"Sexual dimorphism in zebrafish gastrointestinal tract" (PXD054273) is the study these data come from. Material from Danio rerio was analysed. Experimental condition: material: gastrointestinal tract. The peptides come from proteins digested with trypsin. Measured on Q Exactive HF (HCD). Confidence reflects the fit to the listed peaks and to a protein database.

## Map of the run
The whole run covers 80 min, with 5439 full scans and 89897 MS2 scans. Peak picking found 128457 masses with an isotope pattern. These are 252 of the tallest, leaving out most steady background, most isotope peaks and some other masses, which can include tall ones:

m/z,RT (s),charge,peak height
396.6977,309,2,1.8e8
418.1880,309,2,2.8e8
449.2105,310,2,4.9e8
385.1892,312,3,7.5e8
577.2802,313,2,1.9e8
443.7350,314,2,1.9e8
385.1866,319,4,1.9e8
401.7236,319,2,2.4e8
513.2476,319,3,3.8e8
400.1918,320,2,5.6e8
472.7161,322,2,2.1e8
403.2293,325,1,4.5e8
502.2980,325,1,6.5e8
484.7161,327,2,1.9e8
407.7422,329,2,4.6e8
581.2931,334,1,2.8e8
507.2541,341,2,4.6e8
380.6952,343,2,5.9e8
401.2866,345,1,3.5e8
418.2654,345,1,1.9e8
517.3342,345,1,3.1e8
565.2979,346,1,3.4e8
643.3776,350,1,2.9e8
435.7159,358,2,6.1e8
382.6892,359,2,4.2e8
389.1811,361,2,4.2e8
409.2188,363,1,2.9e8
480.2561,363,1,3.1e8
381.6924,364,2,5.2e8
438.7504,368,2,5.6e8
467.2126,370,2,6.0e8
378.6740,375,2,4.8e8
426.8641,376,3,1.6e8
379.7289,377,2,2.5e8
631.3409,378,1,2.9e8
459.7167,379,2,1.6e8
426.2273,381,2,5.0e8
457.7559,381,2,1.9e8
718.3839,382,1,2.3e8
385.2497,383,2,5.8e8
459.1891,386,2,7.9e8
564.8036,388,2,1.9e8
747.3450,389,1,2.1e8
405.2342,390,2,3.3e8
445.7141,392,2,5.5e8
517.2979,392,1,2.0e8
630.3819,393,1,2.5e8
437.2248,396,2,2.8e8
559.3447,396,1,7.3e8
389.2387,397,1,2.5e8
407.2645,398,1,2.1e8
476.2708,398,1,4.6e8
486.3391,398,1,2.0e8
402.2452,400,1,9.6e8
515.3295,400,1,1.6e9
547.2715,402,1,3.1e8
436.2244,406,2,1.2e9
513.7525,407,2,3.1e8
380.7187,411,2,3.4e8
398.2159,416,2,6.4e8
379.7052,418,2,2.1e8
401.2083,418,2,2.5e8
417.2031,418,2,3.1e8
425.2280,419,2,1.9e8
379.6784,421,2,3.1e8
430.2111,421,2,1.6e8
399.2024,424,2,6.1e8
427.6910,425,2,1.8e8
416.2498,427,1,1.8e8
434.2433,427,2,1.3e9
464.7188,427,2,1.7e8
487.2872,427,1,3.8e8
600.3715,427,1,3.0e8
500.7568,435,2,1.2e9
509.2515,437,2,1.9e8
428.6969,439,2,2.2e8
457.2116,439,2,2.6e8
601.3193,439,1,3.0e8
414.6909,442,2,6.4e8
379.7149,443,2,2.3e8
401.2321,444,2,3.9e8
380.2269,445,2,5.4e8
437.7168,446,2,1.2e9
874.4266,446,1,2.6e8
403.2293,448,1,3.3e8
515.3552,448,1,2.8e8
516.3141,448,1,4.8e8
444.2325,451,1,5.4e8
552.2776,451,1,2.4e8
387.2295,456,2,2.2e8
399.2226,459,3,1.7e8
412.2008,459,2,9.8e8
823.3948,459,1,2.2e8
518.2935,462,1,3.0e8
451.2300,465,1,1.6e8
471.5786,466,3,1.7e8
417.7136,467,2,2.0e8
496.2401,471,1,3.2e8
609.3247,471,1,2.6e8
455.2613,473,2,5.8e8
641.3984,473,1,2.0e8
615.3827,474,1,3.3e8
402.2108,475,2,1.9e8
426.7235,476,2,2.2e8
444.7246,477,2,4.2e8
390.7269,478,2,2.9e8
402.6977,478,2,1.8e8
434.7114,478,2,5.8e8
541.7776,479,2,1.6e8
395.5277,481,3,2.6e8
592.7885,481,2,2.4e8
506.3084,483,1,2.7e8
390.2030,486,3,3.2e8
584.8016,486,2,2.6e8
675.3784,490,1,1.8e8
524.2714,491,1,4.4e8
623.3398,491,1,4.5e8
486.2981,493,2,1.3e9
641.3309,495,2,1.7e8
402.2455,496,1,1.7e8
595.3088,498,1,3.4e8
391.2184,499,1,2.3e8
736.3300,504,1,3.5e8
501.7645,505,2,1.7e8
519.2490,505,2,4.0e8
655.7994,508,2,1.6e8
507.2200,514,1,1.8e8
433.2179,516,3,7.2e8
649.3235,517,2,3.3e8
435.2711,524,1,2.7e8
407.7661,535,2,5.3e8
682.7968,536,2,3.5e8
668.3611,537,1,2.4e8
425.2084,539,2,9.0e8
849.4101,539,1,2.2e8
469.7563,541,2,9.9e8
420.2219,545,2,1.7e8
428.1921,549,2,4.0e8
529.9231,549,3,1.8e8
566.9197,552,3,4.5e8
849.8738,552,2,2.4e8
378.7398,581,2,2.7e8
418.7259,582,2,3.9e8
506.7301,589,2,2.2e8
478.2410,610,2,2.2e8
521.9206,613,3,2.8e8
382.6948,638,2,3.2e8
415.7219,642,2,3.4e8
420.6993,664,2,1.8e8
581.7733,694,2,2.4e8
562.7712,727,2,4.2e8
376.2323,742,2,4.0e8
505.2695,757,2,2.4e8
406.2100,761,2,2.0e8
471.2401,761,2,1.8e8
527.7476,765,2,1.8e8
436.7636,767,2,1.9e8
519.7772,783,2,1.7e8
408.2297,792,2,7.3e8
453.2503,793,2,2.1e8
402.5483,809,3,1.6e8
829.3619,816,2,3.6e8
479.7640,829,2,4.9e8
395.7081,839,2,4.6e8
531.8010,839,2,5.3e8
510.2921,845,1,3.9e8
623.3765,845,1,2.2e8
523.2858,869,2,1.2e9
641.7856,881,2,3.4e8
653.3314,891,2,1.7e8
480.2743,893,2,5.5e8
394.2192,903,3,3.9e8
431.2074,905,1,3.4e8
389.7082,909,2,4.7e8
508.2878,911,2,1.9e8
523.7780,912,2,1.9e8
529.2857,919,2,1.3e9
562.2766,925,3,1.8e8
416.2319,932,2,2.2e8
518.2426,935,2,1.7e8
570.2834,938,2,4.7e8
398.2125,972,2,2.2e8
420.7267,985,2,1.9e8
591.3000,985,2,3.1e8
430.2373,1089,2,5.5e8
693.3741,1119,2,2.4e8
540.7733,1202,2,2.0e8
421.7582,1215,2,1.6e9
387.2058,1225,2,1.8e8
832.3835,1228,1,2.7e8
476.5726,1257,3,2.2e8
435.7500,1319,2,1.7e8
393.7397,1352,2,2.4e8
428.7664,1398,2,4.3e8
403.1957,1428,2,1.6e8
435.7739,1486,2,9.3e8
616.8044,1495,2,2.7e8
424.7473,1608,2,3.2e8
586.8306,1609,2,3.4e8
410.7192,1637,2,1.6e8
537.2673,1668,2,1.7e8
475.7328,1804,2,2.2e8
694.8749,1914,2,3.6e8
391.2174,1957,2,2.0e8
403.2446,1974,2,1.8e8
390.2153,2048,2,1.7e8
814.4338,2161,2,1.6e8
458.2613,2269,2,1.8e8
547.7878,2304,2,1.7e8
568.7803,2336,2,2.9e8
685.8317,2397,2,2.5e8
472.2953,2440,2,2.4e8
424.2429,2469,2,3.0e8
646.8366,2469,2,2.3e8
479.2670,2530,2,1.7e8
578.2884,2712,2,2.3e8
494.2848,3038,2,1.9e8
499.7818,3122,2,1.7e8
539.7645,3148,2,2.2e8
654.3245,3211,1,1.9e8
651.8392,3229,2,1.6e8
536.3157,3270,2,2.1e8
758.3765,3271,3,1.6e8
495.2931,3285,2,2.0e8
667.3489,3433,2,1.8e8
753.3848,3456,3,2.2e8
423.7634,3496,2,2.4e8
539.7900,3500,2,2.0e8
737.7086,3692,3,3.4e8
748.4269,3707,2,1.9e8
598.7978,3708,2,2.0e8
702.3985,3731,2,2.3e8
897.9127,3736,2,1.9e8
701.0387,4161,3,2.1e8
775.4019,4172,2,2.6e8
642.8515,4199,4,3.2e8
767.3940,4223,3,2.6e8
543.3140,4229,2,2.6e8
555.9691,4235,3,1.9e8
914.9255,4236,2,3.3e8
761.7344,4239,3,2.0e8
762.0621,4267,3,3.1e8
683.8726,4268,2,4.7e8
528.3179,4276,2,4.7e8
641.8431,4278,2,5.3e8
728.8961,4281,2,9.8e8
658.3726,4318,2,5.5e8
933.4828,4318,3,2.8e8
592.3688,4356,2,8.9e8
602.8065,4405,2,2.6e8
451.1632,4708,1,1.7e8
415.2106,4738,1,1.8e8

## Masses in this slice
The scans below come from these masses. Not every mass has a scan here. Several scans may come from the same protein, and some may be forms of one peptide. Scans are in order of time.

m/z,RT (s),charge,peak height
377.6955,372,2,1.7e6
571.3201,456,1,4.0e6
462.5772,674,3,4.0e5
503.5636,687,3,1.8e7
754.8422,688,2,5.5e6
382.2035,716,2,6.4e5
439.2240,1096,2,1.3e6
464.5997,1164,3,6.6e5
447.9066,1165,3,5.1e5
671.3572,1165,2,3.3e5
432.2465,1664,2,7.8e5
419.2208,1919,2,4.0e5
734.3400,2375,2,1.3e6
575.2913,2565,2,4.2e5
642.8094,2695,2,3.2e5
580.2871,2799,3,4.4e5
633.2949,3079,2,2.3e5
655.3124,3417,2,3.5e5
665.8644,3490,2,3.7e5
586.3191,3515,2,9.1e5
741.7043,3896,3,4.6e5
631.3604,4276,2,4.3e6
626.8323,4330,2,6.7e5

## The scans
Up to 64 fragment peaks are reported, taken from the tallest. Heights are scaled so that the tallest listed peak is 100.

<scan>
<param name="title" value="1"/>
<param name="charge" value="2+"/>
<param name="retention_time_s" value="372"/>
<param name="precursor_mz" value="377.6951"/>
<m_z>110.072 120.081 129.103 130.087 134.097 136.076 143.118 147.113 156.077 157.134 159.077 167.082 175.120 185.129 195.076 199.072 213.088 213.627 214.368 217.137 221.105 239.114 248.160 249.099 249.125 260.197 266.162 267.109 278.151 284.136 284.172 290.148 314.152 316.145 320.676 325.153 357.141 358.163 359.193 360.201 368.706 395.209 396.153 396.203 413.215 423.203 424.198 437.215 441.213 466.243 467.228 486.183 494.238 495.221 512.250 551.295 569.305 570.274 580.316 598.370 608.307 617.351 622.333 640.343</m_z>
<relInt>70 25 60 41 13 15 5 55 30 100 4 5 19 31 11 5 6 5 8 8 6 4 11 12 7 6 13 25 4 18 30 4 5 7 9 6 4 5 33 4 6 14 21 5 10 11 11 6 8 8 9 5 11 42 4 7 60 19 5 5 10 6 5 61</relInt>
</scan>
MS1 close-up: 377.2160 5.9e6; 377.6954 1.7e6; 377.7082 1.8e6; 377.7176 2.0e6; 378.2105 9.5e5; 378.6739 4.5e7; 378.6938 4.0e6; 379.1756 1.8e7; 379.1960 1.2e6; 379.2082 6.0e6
Putative peptide: no confident match

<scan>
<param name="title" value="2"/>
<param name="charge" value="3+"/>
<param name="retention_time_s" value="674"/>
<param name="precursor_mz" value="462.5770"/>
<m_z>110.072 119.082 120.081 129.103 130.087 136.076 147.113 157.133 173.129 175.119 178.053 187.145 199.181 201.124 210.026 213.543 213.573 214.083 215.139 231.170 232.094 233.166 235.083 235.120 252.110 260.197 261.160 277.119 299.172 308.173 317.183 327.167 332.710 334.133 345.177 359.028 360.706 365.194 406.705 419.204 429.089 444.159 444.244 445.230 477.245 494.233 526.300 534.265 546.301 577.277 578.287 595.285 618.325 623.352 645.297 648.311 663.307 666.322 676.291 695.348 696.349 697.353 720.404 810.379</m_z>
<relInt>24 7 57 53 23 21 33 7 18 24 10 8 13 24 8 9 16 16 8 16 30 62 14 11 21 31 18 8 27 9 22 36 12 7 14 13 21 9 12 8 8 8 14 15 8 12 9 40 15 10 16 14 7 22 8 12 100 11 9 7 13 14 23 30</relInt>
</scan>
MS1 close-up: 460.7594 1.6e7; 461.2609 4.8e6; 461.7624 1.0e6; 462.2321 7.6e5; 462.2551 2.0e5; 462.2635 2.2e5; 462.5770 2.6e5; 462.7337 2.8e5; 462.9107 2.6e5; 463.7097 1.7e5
Putative peptide: NHLETAPPHELK (confidence 99%)
Protein: Ubiquitin carboxyl-terminal hydrolase 24 (usp24, F1Q6K1)
Peak identities:
| m/z | ion |
|---|---|
| 147.11 | y1+ +K |
| 260.20 | y2+ +L |
| 526.30 | y4+ +HE |
| 623.35 | y5+ +P |
| 720.40 | y6+ +P |
| 360.71 | y6++ |
| 252.11 | b2+ +NH |
| 365.19 | b3+ +L |
| 494.23 | b4+ +E |
| 595.29 | b5+ +T |
| 666.32 | b6+ +A |
| 129.10 | y1-H2O+ |
| 130.09 | y1-NH3+ |
| 235.08 | b2-NH3+ |
| 577.28 | b5-H2O+ |
| 648.31 | b6-H2O+ |
| 477.25 | PHEL internal |
| 110.07 | Imm-H |

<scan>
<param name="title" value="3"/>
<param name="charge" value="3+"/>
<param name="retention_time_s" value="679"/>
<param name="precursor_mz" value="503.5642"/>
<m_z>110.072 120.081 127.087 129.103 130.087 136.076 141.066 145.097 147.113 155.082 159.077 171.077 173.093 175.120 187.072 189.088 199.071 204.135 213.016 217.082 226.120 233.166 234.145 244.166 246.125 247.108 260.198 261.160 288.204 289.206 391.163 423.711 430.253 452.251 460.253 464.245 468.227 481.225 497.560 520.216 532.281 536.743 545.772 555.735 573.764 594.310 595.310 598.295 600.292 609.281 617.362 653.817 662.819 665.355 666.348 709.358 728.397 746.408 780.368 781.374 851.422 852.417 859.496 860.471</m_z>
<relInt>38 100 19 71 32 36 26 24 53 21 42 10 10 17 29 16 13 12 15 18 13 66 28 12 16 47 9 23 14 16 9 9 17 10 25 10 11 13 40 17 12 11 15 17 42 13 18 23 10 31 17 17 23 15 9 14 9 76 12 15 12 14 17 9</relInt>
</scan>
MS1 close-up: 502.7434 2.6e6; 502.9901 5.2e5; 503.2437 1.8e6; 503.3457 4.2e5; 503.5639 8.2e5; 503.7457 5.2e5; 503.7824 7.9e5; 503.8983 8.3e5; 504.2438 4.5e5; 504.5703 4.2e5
Putative peptide: QYAGQDHEQAFSK (confidence 99%)
Protein: Sigma non-opioid intracellular receptor 1 (sigmar1, Q7ZWG9)
Peak identities:
| m/z | ion |
|---|---|
| 147.11 | y1+ +K |
| 234.15 | y2+ +S |
| 452.25 | y4+ +AF |
| 709.36 | y6+ +EQ |
| 423.71 | y7++ +H |
| 481.23 | y8++ +D |
| 573.76 | y10++ +GQ |
| 609.28 | y11++ +A |
| 129.10 | y1-H2O+ |
| 130.09 | y1-NH3+ |
| 536.74 | y9-NH3++ |
| 520.22 | b9-H2O++ |
| 555.74 | b10-H2O++ |
| 497.56 | parent-H2O+++ |
| 110.07 | Imm-H |
| 120.08 | Imm-F |
| 136.08 | Imm-Y |

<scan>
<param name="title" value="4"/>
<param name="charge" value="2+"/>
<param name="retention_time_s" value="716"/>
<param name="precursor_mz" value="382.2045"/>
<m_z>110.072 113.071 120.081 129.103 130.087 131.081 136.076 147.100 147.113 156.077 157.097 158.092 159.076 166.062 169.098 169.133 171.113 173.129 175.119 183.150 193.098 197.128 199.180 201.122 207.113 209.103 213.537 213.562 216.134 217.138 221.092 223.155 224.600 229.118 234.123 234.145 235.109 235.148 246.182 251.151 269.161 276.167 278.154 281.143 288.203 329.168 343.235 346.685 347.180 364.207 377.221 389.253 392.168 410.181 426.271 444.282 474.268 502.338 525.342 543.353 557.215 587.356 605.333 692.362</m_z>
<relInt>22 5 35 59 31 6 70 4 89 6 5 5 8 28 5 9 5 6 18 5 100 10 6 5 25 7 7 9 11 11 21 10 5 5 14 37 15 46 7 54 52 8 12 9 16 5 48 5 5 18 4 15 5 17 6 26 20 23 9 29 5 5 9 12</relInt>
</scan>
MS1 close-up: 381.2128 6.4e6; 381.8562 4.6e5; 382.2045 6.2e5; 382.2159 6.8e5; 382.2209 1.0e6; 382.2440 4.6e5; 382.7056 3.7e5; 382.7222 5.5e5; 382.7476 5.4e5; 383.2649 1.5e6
Putative peptide: ASDLVMK (confidence 65%) or other (confidence 35%)
Protein: UDP-glucose ceramide glucosyltransferase-like 1 (uggt1, A0A8M9QEQ5), if the peptide is right
Peak identities:
| m/z | ion |
|---|---|
| 147.11 | y1+ +K |
| 278.15 | y2+ +M |
| 377.22 | y3+ +V |
| 605.33 | y5+ +DL |
| 692.36 | y6+ +S |
| 346.69 | y6++ |
| 159.08 | b2+ +AS |
| 129.10 | y1-H2O+ |
| 130.09 | y1-NH3+ |
| 131.08 | a2+ |

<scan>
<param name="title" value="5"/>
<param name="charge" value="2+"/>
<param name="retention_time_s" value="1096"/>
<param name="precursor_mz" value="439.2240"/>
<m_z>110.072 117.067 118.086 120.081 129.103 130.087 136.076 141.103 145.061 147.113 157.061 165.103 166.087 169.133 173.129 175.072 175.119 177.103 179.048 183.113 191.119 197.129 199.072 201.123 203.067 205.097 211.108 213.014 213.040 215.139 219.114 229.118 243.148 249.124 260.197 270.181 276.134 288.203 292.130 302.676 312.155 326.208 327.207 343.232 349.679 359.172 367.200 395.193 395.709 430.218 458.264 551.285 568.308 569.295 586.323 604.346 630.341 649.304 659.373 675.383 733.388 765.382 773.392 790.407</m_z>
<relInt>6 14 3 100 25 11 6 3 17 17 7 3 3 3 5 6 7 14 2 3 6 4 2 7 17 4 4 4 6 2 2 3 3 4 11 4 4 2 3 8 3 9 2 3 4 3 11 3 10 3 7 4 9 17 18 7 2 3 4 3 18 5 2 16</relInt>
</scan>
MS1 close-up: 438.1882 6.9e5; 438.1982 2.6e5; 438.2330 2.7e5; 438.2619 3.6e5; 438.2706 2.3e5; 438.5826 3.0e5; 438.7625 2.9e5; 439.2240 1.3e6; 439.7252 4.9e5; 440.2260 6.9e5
Putative peptide: SDAPFNKV (confidence 90%)
Protein: Ribosomal protein L18 (rpl18, Q6DGL0)
Peak identities:
| m/z | ion |
|---|---|
| 118.09 | y1+ +V |
| 604.35 | y5+ |
| 302.68 | y5++ |
| 675.38 | y6+ +A |
| 790.41 | y7+ +D |
| 395.71 | y7++ |
| 203.07 | b2+ +SD |
| 773.39 | y7-NH3+ |
| 175.07 | a2+ |
| 430.22 | parent-H2O++ |
| 359.17 | PFN internal |
| 120.08 | Imm-F |

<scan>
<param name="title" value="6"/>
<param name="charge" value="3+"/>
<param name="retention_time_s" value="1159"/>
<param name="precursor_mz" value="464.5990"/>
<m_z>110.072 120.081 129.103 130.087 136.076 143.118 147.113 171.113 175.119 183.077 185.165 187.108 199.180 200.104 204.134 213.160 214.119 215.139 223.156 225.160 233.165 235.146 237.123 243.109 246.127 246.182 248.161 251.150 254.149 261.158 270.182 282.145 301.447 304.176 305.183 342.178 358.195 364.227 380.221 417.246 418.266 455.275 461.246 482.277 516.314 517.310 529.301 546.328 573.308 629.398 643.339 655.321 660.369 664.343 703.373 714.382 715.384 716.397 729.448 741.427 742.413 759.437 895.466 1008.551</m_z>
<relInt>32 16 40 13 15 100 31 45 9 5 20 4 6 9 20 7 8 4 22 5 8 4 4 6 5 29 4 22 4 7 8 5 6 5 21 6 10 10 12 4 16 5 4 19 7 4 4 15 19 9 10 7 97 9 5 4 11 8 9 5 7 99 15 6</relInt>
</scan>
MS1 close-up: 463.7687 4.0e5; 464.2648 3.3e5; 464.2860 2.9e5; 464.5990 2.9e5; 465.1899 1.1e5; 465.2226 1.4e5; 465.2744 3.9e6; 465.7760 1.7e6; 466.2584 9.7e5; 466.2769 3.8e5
Putative peptide: FQLLEKVDVNGK at M+2 (confidence 50%) or other (confidence 50%)
Protein: Glutathione peroxidase (gpx1b, A0A8M1N295), if the peptide is right
Peak identities:
| m/z | ion |
|---|---|
| 147.11 | y1+ +K |
| 204.13 | y2+ +G |
| 417.25 | y4+ +VN |
| 759.44 | b6+ |
| 380.22 | b6++ |
| 129.10 | y1-H2O+ |
| 130.09 | y1-NH3+ |
| 187.11 | y2-NH3+ |
| 741.43 | b6-H2O+ |
| 742.41 | b6-NH3+ |
| 120.08 | Imm-F |

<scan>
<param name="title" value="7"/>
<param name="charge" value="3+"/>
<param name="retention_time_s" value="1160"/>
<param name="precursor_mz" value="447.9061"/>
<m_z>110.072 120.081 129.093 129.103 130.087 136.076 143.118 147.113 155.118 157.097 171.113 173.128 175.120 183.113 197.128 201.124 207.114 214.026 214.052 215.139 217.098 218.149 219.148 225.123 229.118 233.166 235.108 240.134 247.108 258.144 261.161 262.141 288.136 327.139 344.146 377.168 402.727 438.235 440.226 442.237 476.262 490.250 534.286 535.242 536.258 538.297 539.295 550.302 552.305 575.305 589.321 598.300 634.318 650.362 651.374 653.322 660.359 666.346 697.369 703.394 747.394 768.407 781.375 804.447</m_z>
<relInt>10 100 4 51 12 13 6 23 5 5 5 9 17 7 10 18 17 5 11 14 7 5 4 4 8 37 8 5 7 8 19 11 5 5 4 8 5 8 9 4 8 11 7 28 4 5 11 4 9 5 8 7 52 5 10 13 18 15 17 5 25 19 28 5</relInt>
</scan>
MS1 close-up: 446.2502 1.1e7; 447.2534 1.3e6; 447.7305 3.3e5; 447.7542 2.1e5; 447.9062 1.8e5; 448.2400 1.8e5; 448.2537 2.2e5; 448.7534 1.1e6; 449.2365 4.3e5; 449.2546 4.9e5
Putative peptide: QYVFTKEEVAK (confidence 99%)
Protein: Sigma non-opioid intracellular receptor 1 (sigmar1, Q7ZWG9)
Peak identities:
| m/z | ion |
|---|---|
| 147.11 | y1+ +K |
| 218.15 | y2+ +A |
| 575.31 | y5+ +EEV |
| 703.39 | y6+ +K |
| 804.45 | y7+ +T |
| 402.73 | y7++ |
| 476.26 | y8++ +F |
| 598.30 | b10++ |
| 129.10 | y1-H2O+ |
| 130.09 | y1-NH3+ |
| 201.12 | y2-NH3+ |
| 442.24 | parent-NH3+++ |
| 120.08 | Imm-F |
| 136.08 | Imm-Y |

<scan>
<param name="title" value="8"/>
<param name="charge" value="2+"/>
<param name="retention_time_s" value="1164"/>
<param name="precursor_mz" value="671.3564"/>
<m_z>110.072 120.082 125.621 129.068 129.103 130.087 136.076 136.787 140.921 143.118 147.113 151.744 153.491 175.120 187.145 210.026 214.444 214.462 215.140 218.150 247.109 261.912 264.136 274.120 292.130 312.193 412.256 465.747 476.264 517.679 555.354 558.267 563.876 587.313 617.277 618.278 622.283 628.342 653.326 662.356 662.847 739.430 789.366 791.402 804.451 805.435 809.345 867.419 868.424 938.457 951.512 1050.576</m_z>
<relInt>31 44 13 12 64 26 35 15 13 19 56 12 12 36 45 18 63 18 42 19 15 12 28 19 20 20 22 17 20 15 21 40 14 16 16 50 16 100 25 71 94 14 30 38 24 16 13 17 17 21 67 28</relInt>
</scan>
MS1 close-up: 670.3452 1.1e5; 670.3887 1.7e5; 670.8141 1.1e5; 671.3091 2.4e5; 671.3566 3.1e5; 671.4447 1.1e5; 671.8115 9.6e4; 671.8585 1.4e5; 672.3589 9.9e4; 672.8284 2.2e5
The same neutral mass as scan 7, at another charge and at about the same time. Recurring here: that scan's y1+, y2+, y7+ and y8++.
Putative peptide: QYVFTKEEVAK (confidence 99%)
Protein: Sigma non-opioid intracellular receptor 1 (sigmar1, Q7ZWG9)
Peak identities:
| m/z | ion |
|---|---|
| 147.11 | y1+ +K |
| 218.15 | y2+ +A |
| 804.45 | y7+ |
| 951.51 | y8+ +F |
| 476.26 | y8++ |
| 1050.58 | y9+ +V |
| 292.13 | b2+ +QY |
| 129.10 | y1-H2O+ |
| 130.09 | y1-NH3+ |
| 558.27 | y5-NH3+ |
| 274.12 | b2-H2O+ |
| 622.28 | b5-NH3+ |
| 264.14 | a2+ |
| 662.36 | parent-H2O++ |
| 662.85 | parent-NH3++ |
| 120.08 | Imm-F |
| 136.08 | Imm-Y |

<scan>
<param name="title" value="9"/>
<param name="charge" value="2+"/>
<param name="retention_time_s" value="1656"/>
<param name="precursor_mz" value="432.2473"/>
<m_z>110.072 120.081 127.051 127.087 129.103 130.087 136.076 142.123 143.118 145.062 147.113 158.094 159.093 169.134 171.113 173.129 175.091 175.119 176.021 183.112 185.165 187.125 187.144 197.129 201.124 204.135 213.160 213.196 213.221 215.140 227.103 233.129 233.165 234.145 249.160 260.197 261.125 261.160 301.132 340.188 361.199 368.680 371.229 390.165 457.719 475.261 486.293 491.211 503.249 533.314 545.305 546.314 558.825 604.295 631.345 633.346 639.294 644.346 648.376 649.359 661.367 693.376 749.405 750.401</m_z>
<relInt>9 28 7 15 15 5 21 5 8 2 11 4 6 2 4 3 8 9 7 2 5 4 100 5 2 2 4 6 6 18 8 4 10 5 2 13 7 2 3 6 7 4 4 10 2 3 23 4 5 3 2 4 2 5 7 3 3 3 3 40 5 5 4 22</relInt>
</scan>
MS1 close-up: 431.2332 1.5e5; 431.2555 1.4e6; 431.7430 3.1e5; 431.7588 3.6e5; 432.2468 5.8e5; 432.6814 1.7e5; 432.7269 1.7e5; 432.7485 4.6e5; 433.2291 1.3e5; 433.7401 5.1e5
Putative peptide: TIYPELK (confidence 99%)
Protein: UDP-glucose ceramide glucosyltransferase-like 1 (uggt1, A0A8M9QEQ5)
Peak identities:
| m/z | ion |
|---|---|
| 147.11 | y1+ +K |
| 260.20 | y2+ +L |
| 486.29 | y4+ +PE |
| 649.36 | y5+ +Y |
| 215.14 | b2+ +TI |
| 475.26 | b4+ +YP |
| 604.30 | b5+ +E |
| 129.10 | y1-H2O+ |
| 130.09 | y1-NH3+ |
| 371.23 | y3-H2O+ |
| 631.35 | y5-H2O+ |
| 197.13 | b2-H2O+ |
| 187.14 | a2+ |
| 227.10 | PE internal |
| 233.13 | YP-CO internal |
| 261.13 | YP internal |
| 340.19 | PEL internal |
| 390.17 | YPE internal |
| 503.25 | IYPE internal |
| 136.08 | Imm-Y |

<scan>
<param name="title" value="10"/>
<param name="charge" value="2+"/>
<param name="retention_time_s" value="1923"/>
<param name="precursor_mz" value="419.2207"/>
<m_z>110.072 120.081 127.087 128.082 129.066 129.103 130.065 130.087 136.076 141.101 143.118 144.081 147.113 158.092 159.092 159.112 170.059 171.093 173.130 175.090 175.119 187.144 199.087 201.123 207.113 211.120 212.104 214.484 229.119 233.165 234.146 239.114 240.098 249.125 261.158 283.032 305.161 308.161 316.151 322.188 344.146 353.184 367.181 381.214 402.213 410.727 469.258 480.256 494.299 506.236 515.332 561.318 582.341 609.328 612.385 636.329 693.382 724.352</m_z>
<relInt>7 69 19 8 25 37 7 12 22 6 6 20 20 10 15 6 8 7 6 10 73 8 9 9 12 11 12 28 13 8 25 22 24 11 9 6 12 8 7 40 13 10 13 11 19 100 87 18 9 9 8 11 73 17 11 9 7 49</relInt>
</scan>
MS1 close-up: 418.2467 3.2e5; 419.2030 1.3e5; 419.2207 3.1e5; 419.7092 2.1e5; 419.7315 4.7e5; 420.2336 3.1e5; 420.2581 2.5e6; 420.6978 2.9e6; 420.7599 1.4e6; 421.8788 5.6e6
Putative peptide: IDDLFSK (confidence 99%)
Protein: Plasmalemma vesicle associated protein a (plvapa, B0BLX9)
Peak identities:
| m/z | ion |
|---|---|
| 147.11 | y1+ +K |
| 234.15 | y2+ +S |
| 381.21 | y3+ +F |
| 494.30 | y4+ +L |
| 609.33 | y5+ +D |
| 724.35 | y6+ +D |
| 229.12 | b2+ +ID |
| 344.15 | b3+ +D |
| 129.10 | y1-H2O+ |
| 130.09 | y1-NH3+ |
| 201.12 | a2+ |
| 316.15 | a3+ |
| 120.08 | Imm-F |

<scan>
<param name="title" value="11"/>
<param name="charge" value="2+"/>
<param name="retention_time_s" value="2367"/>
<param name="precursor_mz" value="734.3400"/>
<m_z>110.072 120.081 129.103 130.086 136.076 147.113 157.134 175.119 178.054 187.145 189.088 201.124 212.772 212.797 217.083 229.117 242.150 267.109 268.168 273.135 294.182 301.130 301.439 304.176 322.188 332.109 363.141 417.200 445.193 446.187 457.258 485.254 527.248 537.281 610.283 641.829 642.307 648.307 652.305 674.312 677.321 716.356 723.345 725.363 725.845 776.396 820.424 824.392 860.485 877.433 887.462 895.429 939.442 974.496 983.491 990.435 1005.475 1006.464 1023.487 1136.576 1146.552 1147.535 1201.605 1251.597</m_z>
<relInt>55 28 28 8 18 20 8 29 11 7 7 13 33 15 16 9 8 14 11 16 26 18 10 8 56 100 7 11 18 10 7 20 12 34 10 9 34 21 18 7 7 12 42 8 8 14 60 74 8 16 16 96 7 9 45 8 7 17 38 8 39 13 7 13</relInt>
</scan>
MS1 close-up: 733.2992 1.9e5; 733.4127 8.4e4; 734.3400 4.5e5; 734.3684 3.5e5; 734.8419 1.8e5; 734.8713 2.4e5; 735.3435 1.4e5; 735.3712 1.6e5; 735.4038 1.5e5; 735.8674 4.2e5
Putative peptide: TDDLQATADSFQR (confidence 99%)
Protein: Si:ch73-234b20.5 (si:ch73-234b20.5, A0A8M1P6T1)
Peak identities:
| m/z | ion |
|---|---|
| 175.12 | y1+ +R |
| 537.28 | y4+ +SFQ |
| 652.31 | y5+ +D |
| 723.35 | y6+ +A |
| 824.39 | y7+ +T |
| 895.43 | y8+ +A |
| 1023.49 | y9+ +Q |
| 1136.58 | y10+ +L |
| 1251.60 | y11+ +D |
| 217.08 | b2+ +TD |
| 332.11 | b3+ +D |
| 445.19 | b4+ +L |
| 1005.48 | y9-H2O+ |
| 1006.46 | y9-NH3+ |
| 189.09 | a2+ |
| 417.20 | a4+ |
| 201.12 | DL-CO internal |
| 229.12 | DL internal |
| 242.15 | LQ internal |
| 120.08 | Imm-F |

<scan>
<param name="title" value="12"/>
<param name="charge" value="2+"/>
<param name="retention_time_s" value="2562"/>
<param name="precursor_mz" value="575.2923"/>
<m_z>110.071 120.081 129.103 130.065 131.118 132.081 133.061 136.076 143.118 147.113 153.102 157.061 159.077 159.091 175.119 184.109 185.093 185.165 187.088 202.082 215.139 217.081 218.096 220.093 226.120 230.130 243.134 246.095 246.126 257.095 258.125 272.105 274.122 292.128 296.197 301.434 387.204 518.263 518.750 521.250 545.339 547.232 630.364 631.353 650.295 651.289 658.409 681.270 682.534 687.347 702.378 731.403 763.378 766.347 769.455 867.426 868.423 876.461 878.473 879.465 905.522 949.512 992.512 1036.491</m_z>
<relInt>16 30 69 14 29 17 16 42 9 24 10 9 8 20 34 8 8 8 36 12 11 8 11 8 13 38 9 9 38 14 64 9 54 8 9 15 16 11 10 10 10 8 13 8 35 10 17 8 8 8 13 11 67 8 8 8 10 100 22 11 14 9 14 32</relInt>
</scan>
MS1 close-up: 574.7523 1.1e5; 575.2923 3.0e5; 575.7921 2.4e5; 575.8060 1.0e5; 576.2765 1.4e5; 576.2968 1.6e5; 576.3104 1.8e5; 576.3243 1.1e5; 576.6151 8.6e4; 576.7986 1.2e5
Putative peptide: IC[Carbamidomethyl]LLEC[Carbamidomethyl]SVR (confidence 95%)
Protein: Ubiquitin carboxyl-terminal hydrolase 24 (usp24, F1Q6K1)
Peak identities:
| m/z | ion |
|---|---|
| 175.12 | y1+ +R |
| 521.25 | y4+ +C[Carbamidomethyl]SV |
| 650.30 | y5+ +E |
| 763.38 | y6+ +L |
| 876.46 | y7+ +L |
| 1036.49 | y8+ +C[Carbamidomethyl] |
| 518.75 | y8++ |
| 274.12 | b2+ +IC[Carbamidomethyl] |
| 387.20 | b3+ +L |
| 246.13 | a2+ |

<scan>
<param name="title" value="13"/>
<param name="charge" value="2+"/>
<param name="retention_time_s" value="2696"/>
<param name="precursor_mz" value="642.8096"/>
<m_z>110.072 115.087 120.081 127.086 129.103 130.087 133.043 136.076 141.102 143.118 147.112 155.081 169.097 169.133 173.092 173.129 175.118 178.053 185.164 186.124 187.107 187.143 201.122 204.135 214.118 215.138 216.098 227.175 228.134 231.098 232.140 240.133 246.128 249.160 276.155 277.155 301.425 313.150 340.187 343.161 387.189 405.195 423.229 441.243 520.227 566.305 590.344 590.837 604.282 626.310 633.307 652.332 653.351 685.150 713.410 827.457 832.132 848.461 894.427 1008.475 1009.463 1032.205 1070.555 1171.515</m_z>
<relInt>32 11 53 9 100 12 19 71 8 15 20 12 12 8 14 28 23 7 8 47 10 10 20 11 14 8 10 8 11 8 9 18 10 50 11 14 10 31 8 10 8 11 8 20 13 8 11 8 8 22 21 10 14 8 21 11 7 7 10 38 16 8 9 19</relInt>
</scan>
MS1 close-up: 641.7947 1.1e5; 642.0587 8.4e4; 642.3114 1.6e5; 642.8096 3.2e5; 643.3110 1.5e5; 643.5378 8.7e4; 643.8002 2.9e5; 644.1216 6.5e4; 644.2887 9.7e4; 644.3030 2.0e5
Putative peptide: IYNNFLDEKE (confidence 99%)
Protein: UDP-glucose ceramide glucosyltransferase-like 1 (uggt1, A0A8M9QEQ5)
Peak identities:
| m/z | ion |
|---|---|
| 276.16 | y2+ +KE |
| 405.20 | y3+ +E |
| 520.23 | y4+ +D |
| 633.31 | y5+ +L |
| 894.43 | y7+ +NF |
| 1008.48 | y8+ +N |
| 1171.52 | y9+ +Y |
| 277.16 | b2+ +IY |
| 1009.46 | b8+ |
| 387.19 | y3-H2O+ |
| 249.16 | a2+ |
| 120.08 | Imm-F |
| 136.08 | Imm-Y |

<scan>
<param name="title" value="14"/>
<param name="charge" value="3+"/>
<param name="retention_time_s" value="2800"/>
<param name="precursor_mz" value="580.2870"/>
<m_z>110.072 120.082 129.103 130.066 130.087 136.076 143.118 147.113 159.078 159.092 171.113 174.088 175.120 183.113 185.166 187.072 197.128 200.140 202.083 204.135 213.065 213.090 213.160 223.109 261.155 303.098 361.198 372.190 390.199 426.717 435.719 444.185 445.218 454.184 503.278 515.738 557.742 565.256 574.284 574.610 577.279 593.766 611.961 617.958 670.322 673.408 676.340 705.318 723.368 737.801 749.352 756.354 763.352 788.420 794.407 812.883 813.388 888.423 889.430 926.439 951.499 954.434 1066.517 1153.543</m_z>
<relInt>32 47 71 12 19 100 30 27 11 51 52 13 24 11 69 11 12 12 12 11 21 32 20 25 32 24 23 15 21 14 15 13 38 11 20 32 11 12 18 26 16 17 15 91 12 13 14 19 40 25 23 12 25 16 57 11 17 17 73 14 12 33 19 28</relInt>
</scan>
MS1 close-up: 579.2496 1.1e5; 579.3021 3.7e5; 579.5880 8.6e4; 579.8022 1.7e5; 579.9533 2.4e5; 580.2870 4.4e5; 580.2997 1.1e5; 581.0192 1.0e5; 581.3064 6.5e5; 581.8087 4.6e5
Putative peptide: IVGEWSDYDQEIKR at M+1 (confidence 99%)
Protein: UDP-glucose ceramide glucosyltransferase-like 1 (uggt1, A0A8M9QEQ5)
Peak identities:
| m/z | ion |
|---|---|
| 175.12 | y1+ +R |
| 673.41 | y5+ |
| 788.42 | y6+ +D |
| 951.50 | y7+ +Y |
| 1066.52 | y8+ +D |
| 1153.54 | y9+ +S |
| 577.28 | y9++ |
| 670.32 | y10++ +W |
| 763.35 | y12++ +GE |
| 812.88 | y13++ +V |
| 213.16 | b2+ +IV |
| 200.14 | y3-NH3++ |
| 185.17 | a2+ |
| 574.28 | parent-NH3+++ |
| 136.08 | Imm-Y |
| 159.09 | Imm-W |
| 813.39 | y13++ M+1 |

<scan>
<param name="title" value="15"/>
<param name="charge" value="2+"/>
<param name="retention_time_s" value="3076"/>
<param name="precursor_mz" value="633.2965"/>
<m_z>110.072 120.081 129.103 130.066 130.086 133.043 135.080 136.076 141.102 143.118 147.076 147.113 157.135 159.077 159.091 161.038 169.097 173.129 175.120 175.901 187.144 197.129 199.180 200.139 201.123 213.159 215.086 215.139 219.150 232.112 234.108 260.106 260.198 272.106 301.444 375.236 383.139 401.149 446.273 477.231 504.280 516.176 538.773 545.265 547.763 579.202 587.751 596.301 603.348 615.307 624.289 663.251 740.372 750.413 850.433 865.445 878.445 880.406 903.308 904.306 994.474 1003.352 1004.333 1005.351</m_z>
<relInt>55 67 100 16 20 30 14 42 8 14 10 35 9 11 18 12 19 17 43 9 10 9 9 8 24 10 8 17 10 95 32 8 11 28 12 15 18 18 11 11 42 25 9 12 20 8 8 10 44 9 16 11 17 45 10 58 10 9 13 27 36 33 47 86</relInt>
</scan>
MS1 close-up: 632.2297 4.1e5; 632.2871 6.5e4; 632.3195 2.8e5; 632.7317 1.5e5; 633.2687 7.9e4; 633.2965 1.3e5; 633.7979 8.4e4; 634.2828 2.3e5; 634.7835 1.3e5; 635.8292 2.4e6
Putative peptide: C[Pyro-carbamidomethyl]KEDFVESLR (confidence 75%) or other (confidence 25%)
Protein: Plasmalemma vesicle associated protein a (plvapa, B0BLX9), if the peptide is right
Peak identities:
| m/z | ion |
|---|---|
| 175.12 | y1+ +R |
| 375.24 | y3+ +SL |
| 504.28 | y4+ +E |
| 603.35 | y5+ +V |
| 750.41 | y6+ +F |
| 865.45 | y7+ +D |
| 994.47 | y8+ +E |
| 272.11 | b2+ +C[Pyro-carbamidomethyl]K |
| 401.15 | b3+ +E |
| 516.18 | b4+ +D |
| 663.25 | b5+ +F |
| 383.14 | b3-H2O+ |
| 624.29 | parent-H2O++ |
| 120.08 | Imm-F |

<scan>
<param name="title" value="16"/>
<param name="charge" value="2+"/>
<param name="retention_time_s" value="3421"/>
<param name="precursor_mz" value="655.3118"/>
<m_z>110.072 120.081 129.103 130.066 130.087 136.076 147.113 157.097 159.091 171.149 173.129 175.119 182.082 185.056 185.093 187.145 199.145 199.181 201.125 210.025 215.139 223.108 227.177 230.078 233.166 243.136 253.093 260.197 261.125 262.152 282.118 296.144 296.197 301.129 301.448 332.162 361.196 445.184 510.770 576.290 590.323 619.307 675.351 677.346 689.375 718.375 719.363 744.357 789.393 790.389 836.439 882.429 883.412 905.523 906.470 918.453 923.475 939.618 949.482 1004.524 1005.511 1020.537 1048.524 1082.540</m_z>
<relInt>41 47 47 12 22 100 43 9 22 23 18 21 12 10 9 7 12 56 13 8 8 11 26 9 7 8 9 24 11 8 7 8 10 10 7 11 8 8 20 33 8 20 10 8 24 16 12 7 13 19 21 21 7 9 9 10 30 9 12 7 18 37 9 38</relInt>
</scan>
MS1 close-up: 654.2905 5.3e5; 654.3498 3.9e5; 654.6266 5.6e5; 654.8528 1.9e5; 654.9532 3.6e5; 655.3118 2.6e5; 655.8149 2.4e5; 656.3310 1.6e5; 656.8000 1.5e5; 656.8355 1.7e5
Putative peptide: DSSPSFIWQSR (confidence 99%)
Protein: Guanylate cyclase (gucy2cb, U3JAG6)
Peak identities:
| m/z | ion |
|---|---|
| 175.12 | y1+ +R |
| 262.15 | y2+ +S |
| 576.29 | y4+ +WQ |
| 689.38 | y5+ +I |
| 836.44 | y6+ +F |
| 923.48 | y7+ +S |
| 1020.54 | y8+ +P |
| 510.77 | y8++ |
| 185.06 | b2-H2O+ |
| 332.16 | PSF internal |
| 120.08 | Imm-F |
| 159.09 | Imm-W |

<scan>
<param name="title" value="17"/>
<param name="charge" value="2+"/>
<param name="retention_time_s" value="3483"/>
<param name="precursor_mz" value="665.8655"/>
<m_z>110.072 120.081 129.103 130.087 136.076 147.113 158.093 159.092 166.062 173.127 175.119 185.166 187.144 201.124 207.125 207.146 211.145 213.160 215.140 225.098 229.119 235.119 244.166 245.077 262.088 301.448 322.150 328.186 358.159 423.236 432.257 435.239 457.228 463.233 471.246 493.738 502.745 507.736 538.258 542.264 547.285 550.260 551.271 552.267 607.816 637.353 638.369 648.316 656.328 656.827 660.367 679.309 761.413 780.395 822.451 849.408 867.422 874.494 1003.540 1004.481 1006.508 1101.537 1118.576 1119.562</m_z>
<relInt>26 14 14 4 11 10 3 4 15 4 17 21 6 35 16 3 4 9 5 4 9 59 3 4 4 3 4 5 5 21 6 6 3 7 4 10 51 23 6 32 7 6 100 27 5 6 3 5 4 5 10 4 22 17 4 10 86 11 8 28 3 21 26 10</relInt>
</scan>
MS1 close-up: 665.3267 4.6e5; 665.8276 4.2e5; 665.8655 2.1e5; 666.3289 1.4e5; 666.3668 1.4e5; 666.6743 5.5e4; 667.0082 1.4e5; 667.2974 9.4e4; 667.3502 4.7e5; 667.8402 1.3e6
Putative peptide: VLDELTLDSVAR (confidence 99%)
Protein: NAD-dependent protein deacetylase sirtuin-2 isoform X1 (sirt2, A0AC58HA43)
Peak identities:
| m/z | ion |
|---|---|
| 175.12 | y1+ +R |
| 432.26 | y4+ +SVA |
| 547.29 | y5+ +D |
| 660.37 | y6+ +L |
| 761.41 | y7+ +T |
| 874.49 | y8+ +L |
| 1003.54 | y9+ +E |
| 1118.58 | y10+ +D |
| 213.16 | b2+ +VL |
| 328.19 | b3+ +D |
| 457.23 | b4+ +E |
| 158.09 | y1-NH3+ |
| 1101.54 | y10-NH3+ |
| 551.27 | y10-NH3++ |
| 607.82 | y11-NH3++ |
| 185.17 | a2+ |
| 358.16 | LDE internal |
| 471.25 | LDEL internal |
Probably mixed in: DLPHSLEDFTR/2 at m/z 665.32, with b2+ 229.12, y3+ 423.24, y4+ 538.26, b5+ 550.26, y7+ 867.42, y8+ 1004.48

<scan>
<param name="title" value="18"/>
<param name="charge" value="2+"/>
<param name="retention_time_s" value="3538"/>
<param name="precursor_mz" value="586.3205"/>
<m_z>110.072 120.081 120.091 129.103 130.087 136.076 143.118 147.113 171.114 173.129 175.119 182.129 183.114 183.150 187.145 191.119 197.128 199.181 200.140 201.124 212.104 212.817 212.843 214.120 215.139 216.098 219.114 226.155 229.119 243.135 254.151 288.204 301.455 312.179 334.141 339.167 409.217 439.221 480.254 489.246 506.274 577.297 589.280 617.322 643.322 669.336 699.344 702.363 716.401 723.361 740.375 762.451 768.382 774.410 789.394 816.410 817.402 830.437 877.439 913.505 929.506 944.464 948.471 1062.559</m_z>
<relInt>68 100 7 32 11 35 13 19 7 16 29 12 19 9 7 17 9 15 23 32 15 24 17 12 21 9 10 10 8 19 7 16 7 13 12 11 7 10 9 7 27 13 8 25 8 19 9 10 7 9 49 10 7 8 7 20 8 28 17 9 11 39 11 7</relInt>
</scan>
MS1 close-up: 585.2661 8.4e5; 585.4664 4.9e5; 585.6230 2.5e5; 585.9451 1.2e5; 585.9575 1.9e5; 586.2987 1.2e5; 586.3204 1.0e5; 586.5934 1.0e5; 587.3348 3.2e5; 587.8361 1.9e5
Putative peptide: ELVNVVDDLR (confidence 99%)
Protein: Ubiquitin carboxyl-terminal hydrolase 24 (usp24, F1Q6K1)
Peak identities:
| m/z | ion |
|---|---|
| 175.12 | y1+ +R |
| 288.20 | y2+ +L |
| 617.32 | y5+ +VDD |
| 716.40 | y6+ +V |
| 830.44 | y7+ +N |
| 929.51 | y8+ +V |
| 243.14 | b2+ +EL |
| 439.22 | b4-NH3+ |
| 215.14 | a2+ |

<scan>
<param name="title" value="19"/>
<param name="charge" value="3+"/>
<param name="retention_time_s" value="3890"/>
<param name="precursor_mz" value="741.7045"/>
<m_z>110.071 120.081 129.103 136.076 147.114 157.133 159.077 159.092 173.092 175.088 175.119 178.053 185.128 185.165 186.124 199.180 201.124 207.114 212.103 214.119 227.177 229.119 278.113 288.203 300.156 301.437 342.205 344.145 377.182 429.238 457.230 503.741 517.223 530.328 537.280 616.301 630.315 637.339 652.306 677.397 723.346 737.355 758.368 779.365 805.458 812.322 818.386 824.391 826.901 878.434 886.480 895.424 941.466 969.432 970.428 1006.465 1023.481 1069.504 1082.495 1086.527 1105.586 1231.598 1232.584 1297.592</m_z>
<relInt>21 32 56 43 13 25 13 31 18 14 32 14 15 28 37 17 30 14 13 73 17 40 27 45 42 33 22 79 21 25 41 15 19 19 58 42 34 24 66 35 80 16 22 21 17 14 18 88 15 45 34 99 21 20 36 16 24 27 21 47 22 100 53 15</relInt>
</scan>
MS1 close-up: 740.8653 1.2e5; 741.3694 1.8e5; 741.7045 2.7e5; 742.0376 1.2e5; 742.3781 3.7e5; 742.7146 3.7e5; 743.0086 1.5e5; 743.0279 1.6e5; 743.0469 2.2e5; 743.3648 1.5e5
Putative peptide: LDDLIGKTDDLQATADSFQR at M+1 (confidence 99%)
Protein: Si:ch73-234b20.5 (si:ch73-234b20.5, A0A8M1P6T1)
Peak identities:
| m/z | ion |
|---|---|
| 175.12 | y1+ +R |
| 537.28 | y4+ +SFQ |
| 652.31 | y5+ +D |
| 723.35 | y6+ +A |
| 824.39 | y7+ +T |
| 895.42 | y8+ +A |
| 1023.48 | y9+ +Q |
| 826.90 | y15++ |
| 229.12 | b2+ +LD |
| 344.15 | b3+ +D |
| 457.23 | b4+ +L |
| 1086.53 | b10+ |
| 1006.47 | y9-NH3+ |
| 818.39 | y15-NH3++ |
| 1069.50 | b10-NH3+ |
| 201.12 | a2+ |
| 429.24 | a4+ |
| 173.09 | AT internal |
| 186.12 | GK internal |
| 199.18 | LI-CO internal |
| 227.18 | LI internal |
| 342.21 | DLI internal |
| 120.08 | Imm-F |

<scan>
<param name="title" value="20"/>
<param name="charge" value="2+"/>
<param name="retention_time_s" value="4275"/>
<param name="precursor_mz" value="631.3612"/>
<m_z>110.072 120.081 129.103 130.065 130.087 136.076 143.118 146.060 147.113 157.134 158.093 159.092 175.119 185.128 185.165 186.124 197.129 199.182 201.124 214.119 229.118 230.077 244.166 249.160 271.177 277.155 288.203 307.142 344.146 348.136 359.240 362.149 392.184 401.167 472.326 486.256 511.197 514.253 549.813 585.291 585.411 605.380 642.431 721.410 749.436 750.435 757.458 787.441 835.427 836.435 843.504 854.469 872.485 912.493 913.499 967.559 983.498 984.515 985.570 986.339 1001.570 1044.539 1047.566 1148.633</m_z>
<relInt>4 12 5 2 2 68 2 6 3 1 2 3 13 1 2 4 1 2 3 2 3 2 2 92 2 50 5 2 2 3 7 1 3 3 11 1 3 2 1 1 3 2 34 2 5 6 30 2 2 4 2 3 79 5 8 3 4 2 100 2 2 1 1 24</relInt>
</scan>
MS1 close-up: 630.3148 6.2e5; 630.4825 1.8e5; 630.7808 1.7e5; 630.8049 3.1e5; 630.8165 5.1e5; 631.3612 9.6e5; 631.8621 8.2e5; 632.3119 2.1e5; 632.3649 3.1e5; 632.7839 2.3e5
Putative peptide: IYIDDGLLALR (confidence 99%)
Protein: Pyruvate kinase (pklr, Q7SXK3)
Peak identities:
| m/z | ion |
|---|---|
| 175.12 | y1+ +R |
| 288.20 | y2+ +L |
| 359.24 | y3+ +A |
| 472.33 | y4+ +L |
| 585.41 | y5+ +L |
| 642.43 | y6+ +G |
| 757.46 | y7+ +D |
| 872.49 | y8+ +D |
| 985.57 | y9+ +I |
| 1148.63 | y10+ +Y |
| 277.16 | b2+ +IY |
| 158.09 | y1-NH3+ |
| 271.18 | y2-NH3+ |
| 854.47 | y8-H2O+ |
| 967.56 | y9-H2O+ |
| 249.16 | a2+ |
| 157.13 | LA-CO internal |
| 185.13 | LA internal |
| 201.12 | ID-CO internal |
| 229.12 | ID internal |
| 344.15 | IDD internal |
| 392.18 | YID internal |
| 401.17 | IDDG internal |
| 136.08 | Imm-Y |

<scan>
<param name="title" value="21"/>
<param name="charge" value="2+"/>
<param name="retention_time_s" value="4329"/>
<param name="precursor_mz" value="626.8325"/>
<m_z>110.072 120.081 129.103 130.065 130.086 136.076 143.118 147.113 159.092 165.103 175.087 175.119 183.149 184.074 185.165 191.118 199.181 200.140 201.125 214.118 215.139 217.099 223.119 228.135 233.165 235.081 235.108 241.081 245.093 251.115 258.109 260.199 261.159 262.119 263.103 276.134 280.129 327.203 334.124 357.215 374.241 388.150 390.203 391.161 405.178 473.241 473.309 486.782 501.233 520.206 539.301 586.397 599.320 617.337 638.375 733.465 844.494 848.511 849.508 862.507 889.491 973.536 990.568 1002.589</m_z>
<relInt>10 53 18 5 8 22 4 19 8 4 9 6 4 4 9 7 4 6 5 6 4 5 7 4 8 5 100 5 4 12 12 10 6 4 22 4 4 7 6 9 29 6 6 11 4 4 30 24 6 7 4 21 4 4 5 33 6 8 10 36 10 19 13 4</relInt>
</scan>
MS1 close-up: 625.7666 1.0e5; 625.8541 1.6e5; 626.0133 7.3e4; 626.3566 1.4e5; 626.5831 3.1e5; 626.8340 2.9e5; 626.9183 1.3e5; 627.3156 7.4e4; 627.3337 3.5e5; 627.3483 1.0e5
Putative peptide: DFQEFLVNIK (confidence 99%)
Protein: Integral membrane protein 2 (itm2bb, Q7T328)
Peak identities:
| m/z | ion |
|---|---|
| 147.11 | y1+ +K |
| 260.20 | y2+ +I |
| 374.24 | y3+ +N |
| 473.31 | y4+ +V |
| 586.40 | y5+ +L |
| 733.47 | y6+ +F |
| 862.51 | y7+ +E |
| 990.57 | y8+ +Q |
| 263.10 | b2+ +DF |
| 391.16 | b3+ +Q |
| 520.21 | b4+ +E |
| 129.10 | y1-H2O+ |
| 130.09 | y1-NH3+ |
| 357.22 | y3-NH3+ |
| 844.49 | y7-H2O+ |
| 973.54 | y8-NH3+ |
| 486.78 | y8-H2O++ |
| 245.09 | b2-H2O+ |
| 235.11 | a2+ |
| 200.14 | NI-CO internal |
| 214.12 | VN internal |
| 228.14 | NI internal |
| 233.17 | FL-CO internal |
| 258.11 | QE internal |
| 261.16 | FL internal |
| 276.13 | FQ internal |
| 327.20 | LVN internal |
| 390.20 | EFL internal |
| 405.18 | FQE internal |
| 120.08 | Imm-F |

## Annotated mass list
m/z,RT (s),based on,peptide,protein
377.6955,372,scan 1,no label,-
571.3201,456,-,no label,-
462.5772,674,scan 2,NHLETAPPHELK,usp24
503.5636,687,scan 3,QYAGQDHEQAFSK,sigmar1
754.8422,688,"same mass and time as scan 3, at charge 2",QYAGQDHEQAFSK,sigmar1
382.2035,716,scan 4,ASDLVMK (uncertain),"uggt1, if the peptide is right"
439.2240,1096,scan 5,SDAPFNKV,rpl18
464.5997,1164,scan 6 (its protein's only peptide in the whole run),FQLLEKVDVNGK at M+2 (uncertain),"gpx1b, if the peptide is right (rests on one peptide)"
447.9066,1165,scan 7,QYVFTKEEVAK,sigmar1
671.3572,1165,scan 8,QYVFTKEEVAK,sigmar1
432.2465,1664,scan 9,TIYPELK,uggt1
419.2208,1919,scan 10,IDDLFSK,plvapa
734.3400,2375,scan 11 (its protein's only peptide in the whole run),TDDLQATADSFQR,si:ch73-234b20.5 (rests on one peptide)
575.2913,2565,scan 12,IC[Carbamidomethyl]LLEC[Carbamidomethyl]SVR,usp24
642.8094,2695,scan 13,IYNNFLDEKE,uggt1
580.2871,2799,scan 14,IVGEWSDYDQEIKR at M+1,uggt1
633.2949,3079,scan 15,C[Pyro-carbamidomethyl]KEDFVESLR (uncertain),"plvapa, if the peptide is right"
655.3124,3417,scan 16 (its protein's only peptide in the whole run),DSSPSFIWQSR,gucy2cb (rests on one peptide)
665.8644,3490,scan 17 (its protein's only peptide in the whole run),VLDELTLDSVAR,sirt2 (rests on one peptide)
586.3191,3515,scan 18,ELVNVVDDLR,usp24
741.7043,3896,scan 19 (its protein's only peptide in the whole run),LDDLIGKTDDLQATADSFQR at M+1,si:ch73-234b20.5 (rests on one peptide)
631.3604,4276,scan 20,IYIDDGLLALR,pklr
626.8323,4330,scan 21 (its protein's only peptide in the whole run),DFQEFLVNIK,itm2bb (rests on one peptide)

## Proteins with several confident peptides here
- Scans 2, 12 and 18: 3 peptides of Ubiquitin carboxyl-terminal hydrolase 24 (usp24, F1Q6K1). These scans cover residues 362-371, 2228-2236 and 2440-2451 of its 2621 residues.
- Scans 3, 7 and 8: 2 peptides of Sigma non-opioid intracellular receptor 1 (sigmar1, Q7ZWG9). These scans cover residues 32-42 and 46-58 of its 222 residues.
- Scans 9, 13 and 14: 3 peptides of UDP-glucose ceramide glucosyltransferase-like 1 (uggt1, A0A8M9QEQ5). These scans cover residues 286-292 and 1504-1527 of its 1550 residues. Scan 4 may belong here too.
- Scans 11 and 19: 2 peptides of Si:ch73-234b20.5 (si:ch73-234b20.5, A0A8M1P6T1). These scans cover residues 43-62 of its 101 residues.